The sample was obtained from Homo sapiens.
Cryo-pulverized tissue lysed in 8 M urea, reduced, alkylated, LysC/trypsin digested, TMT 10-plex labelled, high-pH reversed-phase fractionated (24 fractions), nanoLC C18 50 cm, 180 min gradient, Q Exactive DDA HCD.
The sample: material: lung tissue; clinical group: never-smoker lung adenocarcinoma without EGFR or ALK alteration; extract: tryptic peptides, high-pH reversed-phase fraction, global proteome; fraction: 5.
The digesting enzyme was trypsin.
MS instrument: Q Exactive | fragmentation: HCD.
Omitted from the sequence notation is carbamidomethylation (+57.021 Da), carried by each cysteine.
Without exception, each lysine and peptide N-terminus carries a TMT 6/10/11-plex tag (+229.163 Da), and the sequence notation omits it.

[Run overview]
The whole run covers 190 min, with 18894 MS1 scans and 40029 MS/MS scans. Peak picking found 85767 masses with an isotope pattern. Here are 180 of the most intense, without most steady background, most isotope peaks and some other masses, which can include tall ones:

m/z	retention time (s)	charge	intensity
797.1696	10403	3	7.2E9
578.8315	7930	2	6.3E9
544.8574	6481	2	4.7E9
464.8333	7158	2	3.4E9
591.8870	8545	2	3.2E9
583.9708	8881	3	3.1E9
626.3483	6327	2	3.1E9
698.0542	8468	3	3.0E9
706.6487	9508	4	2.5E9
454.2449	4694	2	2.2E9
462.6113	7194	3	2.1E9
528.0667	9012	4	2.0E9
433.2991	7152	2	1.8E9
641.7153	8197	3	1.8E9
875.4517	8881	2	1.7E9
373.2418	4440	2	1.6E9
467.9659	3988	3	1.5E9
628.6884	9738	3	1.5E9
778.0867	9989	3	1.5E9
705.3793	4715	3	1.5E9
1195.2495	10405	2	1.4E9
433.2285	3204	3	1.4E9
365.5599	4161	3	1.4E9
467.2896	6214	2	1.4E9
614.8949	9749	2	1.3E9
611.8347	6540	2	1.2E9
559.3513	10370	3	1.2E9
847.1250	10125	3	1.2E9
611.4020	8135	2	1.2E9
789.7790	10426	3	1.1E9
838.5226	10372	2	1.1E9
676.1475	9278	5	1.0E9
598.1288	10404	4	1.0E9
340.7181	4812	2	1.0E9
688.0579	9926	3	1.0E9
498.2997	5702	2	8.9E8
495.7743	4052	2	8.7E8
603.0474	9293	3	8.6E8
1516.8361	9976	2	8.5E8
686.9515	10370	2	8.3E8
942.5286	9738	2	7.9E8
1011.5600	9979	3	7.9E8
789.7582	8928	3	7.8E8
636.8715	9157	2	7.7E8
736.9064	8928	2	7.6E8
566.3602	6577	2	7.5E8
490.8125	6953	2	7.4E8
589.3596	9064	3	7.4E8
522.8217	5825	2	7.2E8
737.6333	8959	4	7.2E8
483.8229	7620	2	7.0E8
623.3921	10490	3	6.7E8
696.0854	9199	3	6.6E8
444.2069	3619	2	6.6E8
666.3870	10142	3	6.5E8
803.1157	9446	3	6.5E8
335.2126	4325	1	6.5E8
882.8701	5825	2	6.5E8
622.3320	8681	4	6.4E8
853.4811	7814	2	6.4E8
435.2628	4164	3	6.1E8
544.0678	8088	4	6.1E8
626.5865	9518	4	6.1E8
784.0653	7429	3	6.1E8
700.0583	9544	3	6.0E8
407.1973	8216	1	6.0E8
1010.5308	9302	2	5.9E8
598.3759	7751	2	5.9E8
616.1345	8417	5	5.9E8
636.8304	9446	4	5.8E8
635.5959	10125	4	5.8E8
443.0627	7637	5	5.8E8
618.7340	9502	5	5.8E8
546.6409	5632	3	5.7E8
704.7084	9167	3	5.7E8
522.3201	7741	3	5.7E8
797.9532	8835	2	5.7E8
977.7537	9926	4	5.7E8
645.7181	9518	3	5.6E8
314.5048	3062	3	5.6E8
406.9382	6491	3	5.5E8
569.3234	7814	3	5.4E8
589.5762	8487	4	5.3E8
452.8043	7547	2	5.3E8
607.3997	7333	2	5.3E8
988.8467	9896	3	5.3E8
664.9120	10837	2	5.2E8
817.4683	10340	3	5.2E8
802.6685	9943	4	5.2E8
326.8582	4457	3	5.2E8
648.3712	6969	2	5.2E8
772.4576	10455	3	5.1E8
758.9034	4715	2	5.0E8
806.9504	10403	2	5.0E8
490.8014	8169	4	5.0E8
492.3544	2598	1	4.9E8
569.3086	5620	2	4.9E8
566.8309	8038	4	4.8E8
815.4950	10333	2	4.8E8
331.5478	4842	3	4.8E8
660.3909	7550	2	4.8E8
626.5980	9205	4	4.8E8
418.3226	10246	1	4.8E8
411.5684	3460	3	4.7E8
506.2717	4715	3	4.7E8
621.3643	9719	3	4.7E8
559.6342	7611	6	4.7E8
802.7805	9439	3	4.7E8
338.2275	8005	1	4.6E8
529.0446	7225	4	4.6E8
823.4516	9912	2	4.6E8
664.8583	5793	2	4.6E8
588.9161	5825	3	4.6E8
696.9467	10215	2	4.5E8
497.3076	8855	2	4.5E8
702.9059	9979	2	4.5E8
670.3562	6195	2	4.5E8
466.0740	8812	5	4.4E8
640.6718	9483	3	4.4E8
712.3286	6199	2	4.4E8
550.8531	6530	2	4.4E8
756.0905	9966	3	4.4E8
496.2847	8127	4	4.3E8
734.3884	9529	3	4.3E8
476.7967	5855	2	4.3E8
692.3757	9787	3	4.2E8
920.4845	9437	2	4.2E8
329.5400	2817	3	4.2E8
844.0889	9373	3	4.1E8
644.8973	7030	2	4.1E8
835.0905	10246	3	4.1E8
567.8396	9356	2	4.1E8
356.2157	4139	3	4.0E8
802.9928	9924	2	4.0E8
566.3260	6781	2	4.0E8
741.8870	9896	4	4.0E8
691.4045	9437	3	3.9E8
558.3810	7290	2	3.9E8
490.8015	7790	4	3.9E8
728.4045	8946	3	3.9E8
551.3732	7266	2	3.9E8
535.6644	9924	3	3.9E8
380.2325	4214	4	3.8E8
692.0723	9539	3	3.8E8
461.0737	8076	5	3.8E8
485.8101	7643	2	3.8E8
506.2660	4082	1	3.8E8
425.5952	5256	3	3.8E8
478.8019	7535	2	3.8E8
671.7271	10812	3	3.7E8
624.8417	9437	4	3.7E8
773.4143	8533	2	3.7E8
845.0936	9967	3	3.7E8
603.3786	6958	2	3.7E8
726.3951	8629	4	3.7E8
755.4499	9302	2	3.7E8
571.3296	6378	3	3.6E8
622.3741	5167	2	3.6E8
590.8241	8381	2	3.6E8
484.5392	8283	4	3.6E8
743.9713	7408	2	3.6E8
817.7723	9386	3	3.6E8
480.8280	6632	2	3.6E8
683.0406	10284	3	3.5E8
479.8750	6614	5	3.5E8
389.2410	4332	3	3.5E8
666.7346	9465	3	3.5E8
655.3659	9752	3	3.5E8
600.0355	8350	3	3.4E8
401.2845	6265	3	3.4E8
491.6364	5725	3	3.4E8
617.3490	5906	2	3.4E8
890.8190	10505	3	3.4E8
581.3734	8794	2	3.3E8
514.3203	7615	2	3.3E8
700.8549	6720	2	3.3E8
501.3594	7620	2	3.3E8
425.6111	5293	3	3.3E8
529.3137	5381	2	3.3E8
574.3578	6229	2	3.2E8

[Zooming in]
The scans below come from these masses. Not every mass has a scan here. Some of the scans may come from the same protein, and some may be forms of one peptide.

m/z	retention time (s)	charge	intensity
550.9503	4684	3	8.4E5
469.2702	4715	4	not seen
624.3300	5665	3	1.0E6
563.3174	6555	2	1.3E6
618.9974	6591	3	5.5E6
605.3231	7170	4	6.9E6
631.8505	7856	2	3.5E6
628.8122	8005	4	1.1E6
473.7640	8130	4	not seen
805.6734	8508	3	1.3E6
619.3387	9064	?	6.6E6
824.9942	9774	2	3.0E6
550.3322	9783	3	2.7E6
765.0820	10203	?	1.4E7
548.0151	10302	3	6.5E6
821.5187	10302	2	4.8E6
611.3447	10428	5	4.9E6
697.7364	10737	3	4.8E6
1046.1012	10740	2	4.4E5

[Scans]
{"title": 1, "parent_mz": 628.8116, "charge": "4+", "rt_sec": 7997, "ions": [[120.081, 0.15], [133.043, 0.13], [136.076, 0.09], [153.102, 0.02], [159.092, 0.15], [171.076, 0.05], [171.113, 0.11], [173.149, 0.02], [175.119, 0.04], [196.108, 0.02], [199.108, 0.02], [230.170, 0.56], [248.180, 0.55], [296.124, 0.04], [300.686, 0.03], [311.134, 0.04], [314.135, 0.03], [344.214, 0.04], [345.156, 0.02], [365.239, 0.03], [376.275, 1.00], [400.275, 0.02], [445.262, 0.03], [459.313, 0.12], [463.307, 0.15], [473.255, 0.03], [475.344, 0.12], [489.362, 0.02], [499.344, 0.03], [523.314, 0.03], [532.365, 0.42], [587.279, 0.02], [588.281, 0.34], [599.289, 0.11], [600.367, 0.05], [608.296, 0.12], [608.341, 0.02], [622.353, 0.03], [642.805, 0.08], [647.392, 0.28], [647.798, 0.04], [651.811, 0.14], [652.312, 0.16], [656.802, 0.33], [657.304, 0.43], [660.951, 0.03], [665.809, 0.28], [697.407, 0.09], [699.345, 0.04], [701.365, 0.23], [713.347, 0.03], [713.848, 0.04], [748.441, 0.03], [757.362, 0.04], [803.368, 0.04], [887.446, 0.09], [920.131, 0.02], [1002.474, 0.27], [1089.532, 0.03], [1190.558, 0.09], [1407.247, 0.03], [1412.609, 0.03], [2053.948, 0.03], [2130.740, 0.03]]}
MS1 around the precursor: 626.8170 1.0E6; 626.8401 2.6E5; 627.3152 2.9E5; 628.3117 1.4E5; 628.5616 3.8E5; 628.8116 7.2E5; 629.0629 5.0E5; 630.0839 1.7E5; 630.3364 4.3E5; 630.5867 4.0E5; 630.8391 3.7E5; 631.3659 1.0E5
Top hit: NEDLWDSM[+15.9949]ASICPTDGVK
Conf.: 90%
Other possibilities: n/a
Source protein: Endoplasmic reticulum aminopeptidase 1 (ERAP1, Q9NZ08)
Peak annotations: imm C(cam) 133.043 | imm W 159.092 | tag ion 230.170 | int. PTD-18 296.124 | int. PTD 314.135 | b1 344.214 | y1 376.275 | a2 445.262 | b2 473.255 | y2 475.344 | y3 532.365 | b3 588.281 | y4 647.392 | b4 701.365 | y5 748.441 | b5 887.446 | b6 1002.474

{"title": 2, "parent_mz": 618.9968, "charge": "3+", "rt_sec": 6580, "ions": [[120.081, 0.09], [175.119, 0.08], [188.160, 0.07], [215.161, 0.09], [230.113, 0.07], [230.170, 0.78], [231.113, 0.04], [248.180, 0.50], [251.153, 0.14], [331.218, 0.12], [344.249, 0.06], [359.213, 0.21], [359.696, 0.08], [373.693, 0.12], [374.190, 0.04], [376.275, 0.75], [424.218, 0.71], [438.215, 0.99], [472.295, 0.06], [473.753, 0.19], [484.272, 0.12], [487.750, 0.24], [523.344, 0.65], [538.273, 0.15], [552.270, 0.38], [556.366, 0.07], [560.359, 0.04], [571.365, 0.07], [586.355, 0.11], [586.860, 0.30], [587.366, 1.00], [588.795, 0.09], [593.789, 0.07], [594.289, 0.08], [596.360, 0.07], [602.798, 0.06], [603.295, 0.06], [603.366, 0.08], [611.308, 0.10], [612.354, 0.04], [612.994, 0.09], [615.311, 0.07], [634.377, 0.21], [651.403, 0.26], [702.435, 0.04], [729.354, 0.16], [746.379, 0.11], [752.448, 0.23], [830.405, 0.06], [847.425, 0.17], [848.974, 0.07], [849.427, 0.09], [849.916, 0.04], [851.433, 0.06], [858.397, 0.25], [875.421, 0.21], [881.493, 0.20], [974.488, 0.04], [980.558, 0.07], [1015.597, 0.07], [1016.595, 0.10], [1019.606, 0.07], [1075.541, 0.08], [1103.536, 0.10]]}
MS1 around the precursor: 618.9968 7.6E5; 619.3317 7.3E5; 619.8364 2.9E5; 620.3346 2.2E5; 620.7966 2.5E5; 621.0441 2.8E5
Top hit: RDMNEVETQFK
Conf.: 99%
Other possibilities: n/a
Source protein: Endoplasmic reticulum aminopeptidase 1 (ERAP1, Q9NZ08)
Peak annotations: imm F 120.081 | int. TQ 230.113 | tag ion 230.170 | b2^2+ 251.153 | b4^2+ 373.693 | y1 376.275 | b5^2+ 438.215 | b2-17 484.272 | b6^2+ 487.750 | y2 523.344 | b7^2+ 552.270 | b8-18^2+ 593.789 | b8-18^2+ isotope 594.289 | b8^2+ 602.798 | b8^2+ isotope 603.295 | precursor-18^3+ 612.994 | b3-17 615.311 | y3-17 634.377 | y3 651.403 | b4-17 729.354 | b4 746.379 | y4 752.448 | a5 847.425 | b5-17 858.397 | b5 875.421 | y5 881.493 | b6 974.488 | y6 980.558 | a7 1075.541 | b7 1103.536

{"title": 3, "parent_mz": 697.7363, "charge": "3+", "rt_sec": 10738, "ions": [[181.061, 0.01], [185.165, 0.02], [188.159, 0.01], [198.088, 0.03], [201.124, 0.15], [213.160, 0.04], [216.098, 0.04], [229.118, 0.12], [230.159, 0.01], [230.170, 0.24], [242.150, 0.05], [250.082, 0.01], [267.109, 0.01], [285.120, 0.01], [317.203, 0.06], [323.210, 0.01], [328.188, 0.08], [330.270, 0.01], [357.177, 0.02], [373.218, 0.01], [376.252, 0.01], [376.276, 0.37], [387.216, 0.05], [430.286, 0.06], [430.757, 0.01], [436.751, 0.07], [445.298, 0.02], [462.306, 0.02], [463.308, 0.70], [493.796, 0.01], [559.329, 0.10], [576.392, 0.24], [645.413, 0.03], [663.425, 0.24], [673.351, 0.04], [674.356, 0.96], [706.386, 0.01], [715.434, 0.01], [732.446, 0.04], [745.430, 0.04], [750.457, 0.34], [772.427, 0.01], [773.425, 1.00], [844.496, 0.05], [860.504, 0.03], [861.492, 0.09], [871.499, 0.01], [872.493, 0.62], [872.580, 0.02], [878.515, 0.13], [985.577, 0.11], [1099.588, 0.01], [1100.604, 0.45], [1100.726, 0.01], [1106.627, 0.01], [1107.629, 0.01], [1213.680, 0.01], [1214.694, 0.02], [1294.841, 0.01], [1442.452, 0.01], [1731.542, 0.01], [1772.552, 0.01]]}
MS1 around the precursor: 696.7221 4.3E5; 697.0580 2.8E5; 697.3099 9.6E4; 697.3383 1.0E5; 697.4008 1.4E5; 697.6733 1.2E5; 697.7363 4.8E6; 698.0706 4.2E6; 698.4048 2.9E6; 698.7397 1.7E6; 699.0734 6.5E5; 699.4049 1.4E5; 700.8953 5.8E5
Top hit: SLEDVVIDIQSSLSK
Conf.: 99%
Other possibilities: n/a
Source protein: MANSC domain-containing protein 1 (MANSC1, Q9H8J5)
Peak annotations: int. VI-28 185.165 | int. QS-18 198.088 | int. SL 201.124 | int. VI 213.160 | int. QS 216.098 | int. ID 229.118 | tag ion 230.170 | int. IQ 242.150 | b1 317.203 | y4-18^2+ 323.210 | int. VID 328.188 | int. DIQ 357.177 | y1 376.276 | b2 430.286 | y6-18^2+ 430.757 | y2-18 445.298 | y2 463.308 | b3 559.329 | y3 576.392 | y4-18 645.413 | y4 663.425 | b4 674.356 | y5-18 732.446 | a5 745.430 | y5 750.457 | b5 773.425 | a6 844.496 | y6-18 860.504 | y6-17 861.492 | b6 872.493 | y6 878.515 | b7 985.577 | b8 1100.604 | y8 1106.627 | y8 isotope 1107.629 | b9 1213.680

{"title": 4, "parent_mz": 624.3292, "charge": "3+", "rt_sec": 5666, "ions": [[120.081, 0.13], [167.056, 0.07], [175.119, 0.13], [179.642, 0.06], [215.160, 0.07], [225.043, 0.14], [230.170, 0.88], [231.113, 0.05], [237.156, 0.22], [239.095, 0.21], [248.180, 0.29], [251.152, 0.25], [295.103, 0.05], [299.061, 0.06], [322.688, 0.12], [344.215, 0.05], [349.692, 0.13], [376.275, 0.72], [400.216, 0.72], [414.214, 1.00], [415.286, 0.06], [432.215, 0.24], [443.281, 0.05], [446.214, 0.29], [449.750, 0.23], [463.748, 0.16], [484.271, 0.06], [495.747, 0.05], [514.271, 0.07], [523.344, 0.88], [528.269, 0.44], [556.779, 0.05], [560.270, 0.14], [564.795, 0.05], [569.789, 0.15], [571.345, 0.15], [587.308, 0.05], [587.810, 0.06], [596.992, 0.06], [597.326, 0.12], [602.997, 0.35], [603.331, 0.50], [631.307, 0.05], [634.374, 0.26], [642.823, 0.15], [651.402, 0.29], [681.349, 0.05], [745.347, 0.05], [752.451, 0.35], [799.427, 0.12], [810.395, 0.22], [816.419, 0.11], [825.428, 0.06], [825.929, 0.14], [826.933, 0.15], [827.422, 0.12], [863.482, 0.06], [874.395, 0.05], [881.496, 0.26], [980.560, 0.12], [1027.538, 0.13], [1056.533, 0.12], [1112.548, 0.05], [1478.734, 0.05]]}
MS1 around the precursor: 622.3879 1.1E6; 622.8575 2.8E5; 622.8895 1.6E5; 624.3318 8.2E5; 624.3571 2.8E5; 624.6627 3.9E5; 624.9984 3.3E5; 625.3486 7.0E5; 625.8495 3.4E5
Compared with scan 2, this peptide measures about 16.00 Da heavier. Shared peaks include scan 2's b2^2+, y1, y2, y3, y4, y5 and y6. Shifted by that mass, divided by the ion's charge: scan 2's b5^2+ to 446.214, b6^2+ to 495.747, b7^2+ to 560.270.
Top hit: RDM[+15.9949]NEVETQFK
Conf.: 99%
Other possibilities: n/a
Source protein: Endoplasmic reticulum aminopeptidase 1 (ERAP1, Q9NZ08)
Peak annotations: imm F 120.081 | tag ion 230.170 | b2^2+ 251.152 | y1 376.275 | b5^2+ 446.214 | b2-17 484.271 | b6^2+ 495.747 | y2 523.344 | b7^2+ 560.270 | precursor-64^3+ 602.997 | precursor-64^3+ isotope 603.331 | b3-17 631.307 | y3-17 634.374 | y3 651.402 | b4-17 745.347 | y4 752.451 | b5-64 827.422 | y5-18 863.482 | b5-17 874.395 | y5 881.496 | y6 980.560

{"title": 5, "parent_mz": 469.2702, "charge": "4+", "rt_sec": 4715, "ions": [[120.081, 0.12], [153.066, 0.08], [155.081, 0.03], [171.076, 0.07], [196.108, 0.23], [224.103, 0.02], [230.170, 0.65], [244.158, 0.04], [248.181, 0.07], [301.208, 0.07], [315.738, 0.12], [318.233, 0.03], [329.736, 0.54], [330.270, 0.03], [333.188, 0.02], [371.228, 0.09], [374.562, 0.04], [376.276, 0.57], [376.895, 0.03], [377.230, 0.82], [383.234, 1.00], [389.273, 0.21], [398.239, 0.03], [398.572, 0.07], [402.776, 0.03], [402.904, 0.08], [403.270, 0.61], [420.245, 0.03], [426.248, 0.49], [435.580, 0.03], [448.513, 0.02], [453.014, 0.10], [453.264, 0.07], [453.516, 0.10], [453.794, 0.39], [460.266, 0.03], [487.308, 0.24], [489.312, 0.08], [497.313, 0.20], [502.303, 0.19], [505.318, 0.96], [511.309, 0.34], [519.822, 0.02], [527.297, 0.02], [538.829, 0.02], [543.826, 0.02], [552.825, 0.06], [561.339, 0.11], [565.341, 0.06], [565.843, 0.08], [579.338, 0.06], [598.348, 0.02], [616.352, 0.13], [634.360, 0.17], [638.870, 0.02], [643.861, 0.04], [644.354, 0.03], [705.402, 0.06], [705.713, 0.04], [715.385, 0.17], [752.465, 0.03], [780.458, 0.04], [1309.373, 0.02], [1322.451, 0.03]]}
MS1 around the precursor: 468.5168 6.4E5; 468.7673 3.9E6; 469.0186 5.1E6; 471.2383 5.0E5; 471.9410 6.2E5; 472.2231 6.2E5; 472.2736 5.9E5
Top hit: AKFESM[+15.9949]AEEK at M+1
Conf.: 90%
Other possibilities: n/a
Source protein: Hematopoietic lineage cell-specific protein (HCLS1, P14317)
Peak annotations: imm F 120.081 | tag ion 230.170 | y2-18^2+ 244.158 | b1 301.208 | b2^2+ 329.736 | y1 376.276 | b3^2+ 403.270 | precursor-64^4+ 453.014 | precursor-64^4+ isotope 453.264 | precursor-64^4+ 2nd isotope 453.516 | y2-18 487.308 | b5-18^2+ 502.303 | y2 505.318 | b5^2+ 511.309 | y3-18 616.352 | y3 634.360 | y4 705.402

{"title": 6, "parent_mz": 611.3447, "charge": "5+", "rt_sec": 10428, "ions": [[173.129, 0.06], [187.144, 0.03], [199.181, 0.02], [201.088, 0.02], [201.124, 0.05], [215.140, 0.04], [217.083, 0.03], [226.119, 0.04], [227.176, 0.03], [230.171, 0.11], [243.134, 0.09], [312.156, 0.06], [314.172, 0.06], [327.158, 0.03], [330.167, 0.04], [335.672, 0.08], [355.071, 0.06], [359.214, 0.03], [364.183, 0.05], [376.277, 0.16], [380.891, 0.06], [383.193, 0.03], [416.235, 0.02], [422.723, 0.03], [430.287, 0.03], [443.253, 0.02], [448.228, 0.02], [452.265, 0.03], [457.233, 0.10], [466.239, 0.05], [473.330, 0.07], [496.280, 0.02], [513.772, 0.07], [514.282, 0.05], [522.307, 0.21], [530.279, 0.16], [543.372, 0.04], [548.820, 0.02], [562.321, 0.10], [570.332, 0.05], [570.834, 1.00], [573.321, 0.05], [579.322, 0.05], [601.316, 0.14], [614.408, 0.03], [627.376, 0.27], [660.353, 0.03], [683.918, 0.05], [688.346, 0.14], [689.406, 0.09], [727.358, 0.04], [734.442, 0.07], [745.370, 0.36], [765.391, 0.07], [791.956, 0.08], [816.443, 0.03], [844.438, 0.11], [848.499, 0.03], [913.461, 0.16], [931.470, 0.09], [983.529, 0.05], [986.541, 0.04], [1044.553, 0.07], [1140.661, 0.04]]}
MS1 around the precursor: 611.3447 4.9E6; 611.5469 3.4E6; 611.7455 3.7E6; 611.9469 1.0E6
Top hit: EGNASGVSLLEALDTILPPTRPTDK
Conf.: 99%
Other possibilities: n/a
Source protein: Elongation factor 1-alpha 2 (EEF1A2, Q05639)
Peak annotations: int. SL-28 173.129 | int. TI-28 187.144 | int. LL-28 199.181 | int. EA 201.088 | int. SL 201.124 | int. TI 215.140 | int. DT 217.083 | int. LL 227.176 | tag ion 230.171 | int. LE 243.134 | int. LDT-18 312.156 | int. LEA 314.172 | int. LDT 330.167 | b1 359.214 | y1 376.277 | y8^3+ 380.891 | b2 416.235 | int. SLLE 443.253 | int. PPTR 452.265 | y7^2+ 522.307 | b3 530.279 | y8-17^2+ 562.321 | y8^2+ 570.834 | a4 573.321 | b4 601.316 | y9^2+ 627.376 | a5 660.353 | y10^2+ 683.918 | b5 688.346 | y4 689.406 | b6-18 727.358 | y11^2+ 734.442 | b6 745.370 | y12^2+ 791.956 | a7 816.443 | b7 844.438 | y13^2+ 848.499 | b8-18 913.461 | b8 931.470 | b9 1044.553 | y8 1140.661

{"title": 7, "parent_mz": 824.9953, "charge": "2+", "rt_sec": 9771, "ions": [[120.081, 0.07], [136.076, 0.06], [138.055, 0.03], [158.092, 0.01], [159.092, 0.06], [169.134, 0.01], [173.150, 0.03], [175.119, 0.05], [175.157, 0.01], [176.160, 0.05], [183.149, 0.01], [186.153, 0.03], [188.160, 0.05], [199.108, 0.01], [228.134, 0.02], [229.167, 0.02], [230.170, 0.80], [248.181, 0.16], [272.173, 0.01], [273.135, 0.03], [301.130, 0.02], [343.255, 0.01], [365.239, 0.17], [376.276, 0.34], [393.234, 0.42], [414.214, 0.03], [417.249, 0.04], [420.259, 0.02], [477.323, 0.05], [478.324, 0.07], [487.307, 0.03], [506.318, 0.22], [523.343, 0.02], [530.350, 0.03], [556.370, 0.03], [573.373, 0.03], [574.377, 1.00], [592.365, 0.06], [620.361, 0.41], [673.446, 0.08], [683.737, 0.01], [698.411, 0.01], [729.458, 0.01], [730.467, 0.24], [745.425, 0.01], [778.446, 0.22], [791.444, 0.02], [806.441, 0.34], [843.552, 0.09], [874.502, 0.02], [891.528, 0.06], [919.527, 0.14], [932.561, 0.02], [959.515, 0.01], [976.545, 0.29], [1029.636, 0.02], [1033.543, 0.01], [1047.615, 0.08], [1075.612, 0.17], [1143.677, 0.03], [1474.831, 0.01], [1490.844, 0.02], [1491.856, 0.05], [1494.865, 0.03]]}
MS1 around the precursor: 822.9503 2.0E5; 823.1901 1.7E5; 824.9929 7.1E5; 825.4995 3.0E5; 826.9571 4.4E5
Top hit: YLNWIGVPTK
Conf.: 99%
Other possibilities: n/a
Source protein: 6-phosphofructo-2-kinase/fructose-2,6-bisphosphatase 2 (PFKFB2, O60825) (or a close relative)
Peak annotations: imm Y 136.076 | imm W 159.092 | int. PT 199.108 | int. LN 228.134 | tag ion 230.170 | int. NW-28 273.135 | int. NW 301.130 | a1 365.239 | y1 376.276 | b1 393.234 | int. LNW 414.214 | y2 477.323 | a2 478.324 | b2 506.318 | y3-18 556.370 | y3 574.377 | a3 592.365 | b3 620.361 | y4 673.446 | y5 730.467 | a4 778.446 | b4 806.441 | y6 843.552 | a5 891.528 | b5 919.527 | b6-17 959.515 | b6 976.545 | y7 1029.636 | a7 1047.615 | b7 1075.612 | y8 1143.677

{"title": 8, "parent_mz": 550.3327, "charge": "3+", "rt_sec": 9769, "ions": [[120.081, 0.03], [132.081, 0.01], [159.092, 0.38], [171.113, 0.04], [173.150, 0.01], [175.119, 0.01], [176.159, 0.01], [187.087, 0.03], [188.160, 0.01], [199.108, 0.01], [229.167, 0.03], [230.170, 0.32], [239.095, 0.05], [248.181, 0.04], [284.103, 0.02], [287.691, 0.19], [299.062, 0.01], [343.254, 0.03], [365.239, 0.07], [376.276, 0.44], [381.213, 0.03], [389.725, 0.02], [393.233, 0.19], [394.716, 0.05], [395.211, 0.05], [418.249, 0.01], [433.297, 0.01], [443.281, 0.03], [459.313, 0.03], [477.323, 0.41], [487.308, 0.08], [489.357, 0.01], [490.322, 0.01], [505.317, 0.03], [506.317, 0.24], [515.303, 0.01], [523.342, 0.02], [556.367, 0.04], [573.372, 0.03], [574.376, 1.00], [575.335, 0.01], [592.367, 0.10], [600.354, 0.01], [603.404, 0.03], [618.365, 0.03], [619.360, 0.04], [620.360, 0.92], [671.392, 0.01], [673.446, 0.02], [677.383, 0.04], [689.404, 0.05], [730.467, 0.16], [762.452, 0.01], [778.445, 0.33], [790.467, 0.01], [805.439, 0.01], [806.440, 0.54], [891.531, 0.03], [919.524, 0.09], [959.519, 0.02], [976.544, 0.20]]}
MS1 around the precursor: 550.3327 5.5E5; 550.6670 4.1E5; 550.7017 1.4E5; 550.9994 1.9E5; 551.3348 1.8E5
The same neutral mass as scan 7, at another charge and at about the same time. The peaks in common include that scan's b4, b5, b6, y1, y2, y3, y4 and y5.
Top hit: YLNWIGVPTK
Conf.: 99%
Other possibilities: n/a
Source protein: 6-phosphofructo-2-kinase/fructose-2,6-bisphosphatase 2 (PFKFB2, O60825) (or a close relative)
Peak annotations: imm W 159.092 | int. IG 171.113 | int. PT 199.108 | tag ion 230.170 | y3^2+ 287.691 | a1 365.239 | y1 376.276 | b1 393.233 | y2-18 459.313 | y2 477.323 | b2 506.317 | y3-18 556.367 | y3 574.376 | a3 592.367 | b3 620.360 | y4 673.446 | y5 730.467 | a4 778.445 | b4 806.440 | a5 891.531 | b5 919.524 | b6-17 959.519 | b6 976.544

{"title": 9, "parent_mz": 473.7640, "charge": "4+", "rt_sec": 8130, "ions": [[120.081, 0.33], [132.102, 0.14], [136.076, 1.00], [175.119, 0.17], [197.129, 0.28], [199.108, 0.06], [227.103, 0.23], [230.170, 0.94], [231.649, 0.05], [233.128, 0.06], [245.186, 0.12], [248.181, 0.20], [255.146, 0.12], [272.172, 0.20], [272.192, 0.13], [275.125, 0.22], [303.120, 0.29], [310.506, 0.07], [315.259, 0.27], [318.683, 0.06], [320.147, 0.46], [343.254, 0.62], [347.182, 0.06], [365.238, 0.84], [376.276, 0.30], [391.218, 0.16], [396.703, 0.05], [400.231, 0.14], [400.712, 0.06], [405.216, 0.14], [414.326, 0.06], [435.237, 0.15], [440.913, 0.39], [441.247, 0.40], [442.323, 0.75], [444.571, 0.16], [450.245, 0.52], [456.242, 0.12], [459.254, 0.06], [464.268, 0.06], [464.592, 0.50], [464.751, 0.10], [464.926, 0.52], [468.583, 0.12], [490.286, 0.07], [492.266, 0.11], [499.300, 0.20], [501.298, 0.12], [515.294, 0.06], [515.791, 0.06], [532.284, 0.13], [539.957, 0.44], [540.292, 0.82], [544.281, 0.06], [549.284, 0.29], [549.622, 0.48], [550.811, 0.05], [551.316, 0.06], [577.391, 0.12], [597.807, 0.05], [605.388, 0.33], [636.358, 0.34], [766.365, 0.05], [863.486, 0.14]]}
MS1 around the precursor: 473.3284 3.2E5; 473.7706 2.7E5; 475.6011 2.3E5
Top hit: IVYYLM[+15.9949]NIHVQPR at M+1
Conf.: 65%
Other possibilities: IVYYLM[+15.9949]N[+0.9840]IHVQPR - 25%
A deamidated peptide is hard to tell from a heavier isotope of the unmodified one.
Source protein: 6-phosphofructo-2-kinase/fructose-2,6-bisphosphatase 2 (PFKFB2, O60825) (or a close relative)
Peak annotations under the best match: imm Y 136.076 | y1 175.119 | tag ion 230.170 | y2-17 255.146 | y2 272.172 | a1 315.259 | y5^2+ 318.683 | b1 343.254 | y3 400.231 | a2 414.326 | b2 442.323 | y4 499.300 | a3 577.391 | b3 605.388 | y5 636.358 | y7 863.486

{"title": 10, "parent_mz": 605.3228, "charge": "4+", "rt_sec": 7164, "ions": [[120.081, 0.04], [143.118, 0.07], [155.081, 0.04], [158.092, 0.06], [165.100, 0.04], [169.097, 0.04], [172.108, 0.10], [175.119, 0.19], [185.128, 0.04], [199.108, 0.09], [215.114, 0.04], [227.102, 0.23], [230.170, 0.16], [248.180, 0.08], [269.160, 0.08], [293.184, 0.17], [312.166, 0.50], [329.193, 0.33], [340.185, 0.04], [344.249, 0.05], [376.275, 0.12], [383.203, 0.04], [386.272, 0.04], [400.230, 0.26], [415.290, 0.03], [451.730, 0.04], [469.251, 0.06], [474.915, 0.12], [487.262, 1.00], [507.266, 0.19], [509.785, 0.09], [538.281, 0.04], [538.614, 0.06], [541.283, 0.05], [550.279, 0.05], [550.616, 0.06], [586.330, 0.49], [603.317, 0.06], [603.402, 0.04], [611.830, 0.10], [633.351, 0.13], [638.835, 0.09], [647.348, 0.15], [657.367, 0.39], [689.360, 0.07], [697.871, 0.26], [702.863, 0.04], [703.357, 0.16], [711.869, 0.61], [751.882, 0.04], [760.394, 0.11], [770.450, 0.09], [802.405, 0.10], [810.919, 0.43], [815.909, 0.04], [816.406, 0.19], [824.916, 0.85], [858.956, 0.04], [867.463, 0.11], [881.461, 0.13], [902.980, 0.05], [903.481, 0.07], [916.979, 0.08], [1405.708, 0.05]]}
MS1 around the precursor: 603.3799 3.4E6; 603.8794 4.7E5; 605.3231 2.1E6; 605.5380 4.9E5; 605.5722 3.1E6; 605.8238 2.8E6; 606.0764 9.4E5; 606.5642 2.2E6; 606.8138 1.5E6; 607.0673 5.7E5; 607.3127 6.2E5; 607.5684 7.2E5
Top hit: RAFREEFGAEPELAVSAPGR
Conf.: 99%
Other possibilities: n/a
Source protein: Galactokinase (GALK1, P51570)
Peak annotations: imm F 120.081 | int. PG 155.081 | y1-17 158.092 | y3^2+ 165.100 | int. AP 169.097 | y1 175.119 | int. LA 185.128 | int. EP-28 199.108 | y2-17 215.114 | int. EP 227.102 | tag ion 230.170 | y3-17 312.166 | y3 329.193 | int. PEL 340.185 | y4-17 383.203 | b1 386.272 | y4 400.230 | y5-18 469.251 | b10^3+ 474.915 | y5 487.262 | b11^3+ 507.266 | b6^2+ 509.785 | b12^3+ 550.279 | b12^3+ isotope 550.616 | y6 586.330 | b8-17^2+ 603.317 | b8^2+ 611.830 | b9-17^2+ 638.835 | b9^2+ 647.348 | y7 657.367 | b10-18^2+ 702.863 | b10-17^2+ 703.357 | b10^2+ 711.869 | b11-17^2+ 751.882 | b11^2+ 760.394 | y8 770.450 | b12-18^2+ 815.909 | b12-17^2+ 816.406 | b12^2+ 824.916 | b13^2+ 881.461 | b14^2+ 916.979 | b10-17 1405.708

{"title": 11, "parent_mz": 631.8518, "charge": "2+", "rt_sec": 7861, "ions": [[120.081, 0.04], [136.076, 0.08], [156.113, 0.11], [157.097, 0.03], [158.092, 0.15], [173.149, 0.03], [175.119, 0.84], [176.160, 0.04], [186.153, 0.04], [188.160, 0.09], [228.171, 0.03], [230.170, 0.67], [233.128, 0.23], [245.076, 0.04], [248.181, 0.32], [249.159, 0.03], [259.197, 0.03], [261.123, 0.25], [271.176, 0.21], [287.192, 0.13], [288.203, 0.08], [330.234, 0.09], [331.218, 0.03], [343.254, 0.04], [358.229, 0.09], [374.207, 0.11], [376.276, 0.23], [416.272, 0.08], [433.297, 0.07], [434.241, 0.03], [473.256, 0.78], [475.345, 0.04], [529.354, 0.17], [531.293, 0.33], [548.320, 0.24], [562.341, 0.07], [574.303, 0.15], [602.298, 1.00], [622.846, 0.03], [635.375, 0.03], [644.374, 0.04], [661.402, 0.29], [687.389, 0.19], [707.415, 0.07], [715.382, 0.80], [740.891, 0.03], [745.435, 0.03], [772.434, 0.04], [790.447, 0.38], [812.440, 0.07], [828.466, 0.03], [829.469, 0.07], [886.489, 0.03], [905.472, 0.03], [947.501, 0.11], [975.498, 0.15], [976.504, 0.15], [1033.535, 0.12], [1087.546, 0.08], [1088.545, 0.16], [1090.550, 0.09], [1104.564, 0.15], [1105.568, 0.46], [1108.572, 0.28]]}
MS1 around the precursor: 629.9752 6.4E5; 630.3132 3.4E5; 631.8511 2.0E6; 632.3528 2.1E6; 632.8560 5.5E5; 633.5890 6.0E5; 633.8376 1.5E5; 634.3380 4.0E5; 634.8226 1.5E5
Top hit: GADELPYLR
Conf.: 99%
Other possibilities: n/a
Source protein: 6-phosphofructo-2-kinase/fructose-2,6-bisphosphatase 2 (PFKFB2, O60825)
Peak annotations: imm Y 136.076 | y1-17 158.092 | y1 175.119 | tag ion 230.170 | int. PY-28 233.128 | int. DE 245.076 | a1 259.197 | int. PY 261.123 | y2-17 271.176 | b1 287.192 | y2 288.203 | a2 330.234 | b2 358.229 | int. LPY 374.207 | y3-17 434.241 | b3 473.256 | y4-17 531.293 | y4 548.320 | a4 574.303 | b4 602.298 | precursor-18^2+ 622.846 | y5-17 644.374 | y5 661.402 | a5 687.389 | b5 715.382 | y6-18 772.434 | y6 790.447 | b6 812.440 | y7 905.472 | a7 947.501 | b7 975.498 | y8 976.504

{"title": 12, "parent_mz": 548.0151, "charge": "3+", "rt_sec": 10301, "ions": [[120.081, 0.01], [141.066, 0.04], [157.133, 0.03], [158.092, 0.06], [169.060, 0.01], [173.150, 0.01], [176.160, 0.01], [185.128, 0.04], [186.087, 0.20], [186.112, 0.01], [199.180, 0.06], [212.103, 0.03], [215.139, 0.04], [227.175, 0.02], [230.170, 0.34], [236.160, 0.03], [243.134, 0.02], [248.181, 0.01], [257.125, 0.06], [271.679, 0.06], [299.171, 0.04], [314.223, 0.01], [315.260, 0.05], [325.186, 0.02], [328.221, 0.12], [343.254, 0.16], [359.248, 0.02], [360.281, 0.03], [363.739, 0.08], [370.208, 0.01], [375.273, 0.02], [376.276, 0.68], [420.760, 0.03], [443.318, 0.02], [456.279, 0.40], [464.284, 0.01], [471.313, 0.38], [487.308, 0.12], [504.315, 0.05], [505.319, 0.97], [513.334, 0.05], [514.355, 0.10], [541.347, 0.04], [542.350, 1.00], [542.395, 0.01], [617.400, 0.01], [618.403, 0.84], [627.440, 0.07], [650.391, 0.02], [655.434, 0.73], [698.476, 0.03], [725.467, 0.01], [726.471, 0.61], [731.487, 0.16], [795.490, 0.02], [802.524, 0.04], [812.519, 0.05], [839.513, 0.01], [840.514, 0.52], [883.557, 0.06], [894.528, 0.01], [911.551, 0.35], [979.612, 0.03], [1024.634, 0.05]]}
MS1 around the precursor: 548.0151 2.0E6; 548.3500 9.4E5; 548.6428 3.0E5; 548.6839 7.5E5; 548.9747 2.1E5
Top hit: LQALANALLEK
Conf.: 99%
Other possibilities: n/a
Source protein: Mitochondrial inner membrane m-AAA protease component paraplegin (SPG7, Q9UQ90)
Peak annotations: int. AL-28 157.133 | int. AN-28 158.092 | int. AL 185.128 | int. AN 186.087 | int. LL-28 199.180 | int. LE-28 215.139 | int. LL 227.175 | tag ion 230.170 | int. LE 243.134 | int. ANA 257.125 | int. LAN 299.171 | a1 315.260 | b1 343.254 | y1-17 359.248 | int. ALAN 370.208 | y1 376.276 | a2 443.318 | b2 471.313 | y2-18 487.308 | y2 505.319 | a3 514.355 | b3 542.350 | y3 618.403 | a4 627.440 | y10^2+ 650.391 | b4 655.434 | a5 698.476 | b5 726.471 | y4 731.487 | y5 802.524 | a6 812.519 | b6 840.514 | a7 883.557 | b7-17 894.528 | b7 911.551 | b8 1024.634

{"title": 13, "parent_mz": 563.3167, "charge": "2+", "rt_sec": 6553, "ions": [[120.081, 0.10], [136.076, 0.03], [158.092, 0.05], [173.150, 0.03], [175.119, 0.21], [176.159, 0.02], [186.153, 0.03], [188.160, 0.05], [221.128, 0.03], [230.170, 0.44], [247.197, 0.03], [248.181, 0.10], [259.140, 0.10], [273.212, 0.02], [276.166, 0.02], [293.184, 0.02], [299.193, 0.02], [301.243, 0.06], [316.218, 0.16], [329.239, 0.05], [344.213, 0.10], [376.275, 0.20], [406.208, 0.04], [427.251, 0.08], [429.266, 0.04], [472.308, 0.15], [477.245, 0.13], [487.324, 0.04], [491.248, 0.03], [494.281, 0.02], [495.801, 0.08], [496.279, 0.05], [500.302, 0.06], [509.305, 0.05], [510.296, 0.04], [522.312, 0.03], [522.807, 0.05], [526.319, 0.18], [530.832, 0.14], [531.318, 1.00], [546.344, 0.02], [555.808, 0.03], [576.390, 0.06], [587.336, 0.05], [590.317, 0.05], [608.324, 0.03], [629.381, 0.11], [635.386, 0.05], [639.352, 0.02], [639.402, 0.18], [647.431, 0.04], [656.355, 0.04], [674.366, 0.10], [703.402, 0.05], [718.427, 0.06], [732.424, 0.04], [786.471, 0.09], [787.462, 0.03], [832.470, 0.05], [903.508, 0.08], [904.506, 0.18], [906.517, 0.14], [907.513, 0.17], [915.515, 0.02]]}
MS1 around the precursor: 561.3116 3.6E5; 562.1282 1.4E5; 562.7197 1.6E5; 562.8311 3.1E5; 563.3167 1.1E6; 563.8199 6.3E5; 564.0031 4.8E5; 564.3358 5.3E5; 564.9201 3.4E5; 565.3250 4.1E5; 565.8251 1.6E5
Top hit: NM[+15.9949]VLFTR
Conf.: 99%
Other possibilities: n/a
Source protein: Thymocyte nuclear protein 1 (THYN1, Q9P016)
Peak annotations: imm F 120.081 | y1-17 158.092 | y1 175.119 | tag ion 230.170 | y2-17 259.140 | y2 276.166 | a1 316.218 | b1 344.213 | y3-17 406.208 | b2-64 427.251 | b2 491.248 | b3-64 526.319 | precursor-64^2+ 531.318 | b3 590.317 | y5 635.386 | b4-64 639.402 | b4 703.402 | y6-64 718.427 | b5-64 786.471
Probable second peptide in the scan: QAASSLQQASLK, 3+, precursor 564.00. Ions: y1 376.275 | b2 429.266 | b3 500.302 | y3 576.390 | b4 587.336 | y4 647.431 | b5 674.366 | b7 915.515

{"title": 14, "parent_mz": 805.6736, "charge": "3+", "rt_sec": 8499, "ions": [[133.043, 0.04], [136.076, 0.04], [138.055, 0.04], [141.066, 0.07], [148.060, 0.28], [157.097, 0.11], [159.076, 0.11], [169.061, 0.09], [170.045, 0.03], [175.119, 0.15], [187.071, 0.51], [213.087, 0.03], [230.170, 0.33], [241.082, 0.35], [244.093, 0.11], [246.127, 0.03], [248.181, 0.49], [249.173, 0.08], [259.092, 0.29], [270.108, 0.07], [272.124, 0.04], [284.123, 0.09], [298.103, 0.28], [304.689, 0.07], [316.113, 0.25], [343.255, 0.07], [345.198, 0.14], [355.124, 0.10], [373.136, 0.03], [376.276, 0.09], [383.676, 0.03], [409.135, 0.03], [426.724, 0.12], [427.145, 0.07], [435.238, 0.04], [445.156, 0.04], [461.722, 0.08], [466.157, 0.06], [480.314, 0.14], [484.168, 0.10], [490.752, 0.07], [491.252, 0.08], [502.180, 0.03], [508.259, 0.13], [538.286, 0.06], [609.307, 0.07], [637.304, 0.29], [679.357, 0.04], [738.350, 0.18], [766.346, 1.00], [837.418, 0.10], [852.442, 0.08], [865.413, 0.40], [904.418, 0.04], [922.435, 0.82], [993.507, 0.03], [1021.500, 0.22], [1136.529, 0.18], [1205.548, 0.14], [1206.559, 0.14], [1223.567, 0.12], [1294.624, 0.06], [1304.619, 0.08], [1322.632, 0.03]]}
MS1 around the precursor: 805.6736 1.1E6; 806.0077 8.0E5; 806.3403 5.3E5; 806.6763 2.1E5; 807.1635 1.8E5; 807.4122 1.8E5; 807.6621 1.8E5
Top hit: none found

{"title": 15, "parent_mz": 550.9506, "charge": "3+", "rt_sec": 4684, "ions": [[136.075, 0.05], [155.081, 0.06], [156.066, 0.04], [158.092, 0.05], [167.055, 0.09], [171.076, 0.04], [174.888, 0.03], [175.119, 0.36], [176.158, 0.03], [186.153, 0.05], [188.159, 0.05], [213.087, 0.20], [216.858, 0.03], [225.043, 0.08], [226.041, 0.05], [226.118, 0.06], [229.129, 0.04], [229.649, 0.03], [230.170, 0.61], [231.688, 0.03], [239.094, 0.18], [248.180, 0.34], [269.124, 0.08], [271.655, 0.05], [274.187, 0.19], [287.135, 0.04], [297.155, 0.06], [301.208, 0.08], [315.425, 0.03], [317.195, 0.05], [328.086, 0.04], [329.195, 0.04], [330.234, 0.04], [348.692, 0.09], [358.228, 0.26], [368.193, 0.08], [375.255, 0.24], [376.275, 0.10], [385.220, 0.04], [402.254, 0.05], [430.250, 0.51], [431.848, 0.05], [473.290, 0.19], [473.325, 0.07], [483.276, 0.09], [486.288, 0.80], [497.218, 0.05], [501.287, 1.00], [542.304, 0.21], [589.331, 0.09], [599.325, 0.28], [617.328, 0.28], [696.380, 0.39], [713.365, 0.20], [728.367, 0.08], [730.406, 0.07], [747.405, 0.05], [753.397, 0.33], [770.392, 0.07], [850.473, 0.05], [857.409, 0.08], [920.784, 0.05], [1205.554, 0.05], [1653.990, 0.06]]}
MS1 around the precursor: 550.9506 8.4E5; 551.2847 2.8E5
Top hit: AEAPDGQGPGPQAAR
Conf.: 99%
Other possibilities: n/a
Source protein: Protein phosphatase 1 regulatory subunit 12C (PPP1R12C, Q9BZL4)
Peak annotations: int. GP 155.081 | y1-17 158.092 | y1 175.119 | int. PD 213.087 | int. PQ 226.118 | y2-17 229.129 | tag ion 230.170 | y5^2+ 271.655 | int. PQA 297.155 | b1 301.208 | y3 317.195 | y7^2+ 348.692 | int. PQAA 368.193 | a2 402.254 | b2 430.250 | a3 473.290 | b3-18 483.276 | b3 501.287 | y5 542.304 | y6 599.325 | y7 696.380 | b5 713.365 | y8 753.397 | b6 770.392

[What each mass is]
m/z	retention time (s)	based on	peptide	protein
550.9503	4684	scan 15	AEAPDGQGPGPQAAR	PPP1R12C
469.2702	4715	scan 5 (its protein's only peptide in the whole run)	AKFESM[+15.9949]AEEK at M+1	HCLS1 (rests on one peptide)
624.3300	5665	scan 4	RDM[+15.9949]NEVETQFK	ERAP1
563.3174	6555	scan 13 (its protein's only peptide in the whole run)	NM[+15.9949]VLFTR	THYN1 (rests on one peptide)
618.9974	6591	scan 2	RDMNEVETQFK	ERAP1
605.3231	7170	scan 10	RAFREEFGAEPELAVSAPGR	GALK1
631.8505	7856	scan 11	GADELPYLR	PFKFB2
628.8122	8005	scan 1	NEDLWDSM[+15.9949]ASICPTDGVK	ERAP1
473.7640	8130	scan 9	IVYYLM[+15.9949]NIHVQPR at M+1 (uncertain)	PFKFB2 (or a close relative)
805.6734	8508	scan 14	unassigned	-
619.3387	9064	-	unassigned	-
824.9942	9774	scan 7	YLNWIGVPTK	PFKFB2 (or a close relative)
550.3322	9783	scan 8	YLNWIGVPTK	PFKFB2 (or a close relative)
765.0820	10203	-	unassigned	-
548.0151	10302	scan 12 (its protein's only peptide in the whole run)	LQALANALLEK	SPG7 (rests on one peptide)
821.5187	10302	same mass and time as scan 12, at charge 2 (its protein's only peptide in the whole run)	LQALANALLEK	SPG7 (rests on one peptide)
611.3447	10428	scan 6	EGNASGVSLLEALDTILPPTRPTDK	EEF1A2
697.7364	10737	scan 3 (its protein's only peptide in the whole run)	SLEDVVIDIQSSLSK	MANSC1 (rests on one peptide)
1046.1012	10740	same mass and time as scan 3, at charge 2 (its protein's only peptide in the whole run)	SLEDVVIDIQSSLSK	MANSC1 (rests on one peptide)

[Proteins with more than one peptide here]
- Scans 1, 2 and 4: 2 peptides of Endoplasmic reticulum aminopeptidase 1 (ERAP1, Q9NZ08). These scans cover residues 475-492 and 690-700 of its 941 residues.
- Scans 7, 8, 9 and 11: 3 peptides of 6-phosphofructo-2-kinase/fructose-2,6-bisphosphatase 2 (PFKFB2, O60825). These scans cover residues 61-70, 238-250 and 406-414 of its 505 residues. 2 of the peptides could also come from a close relative.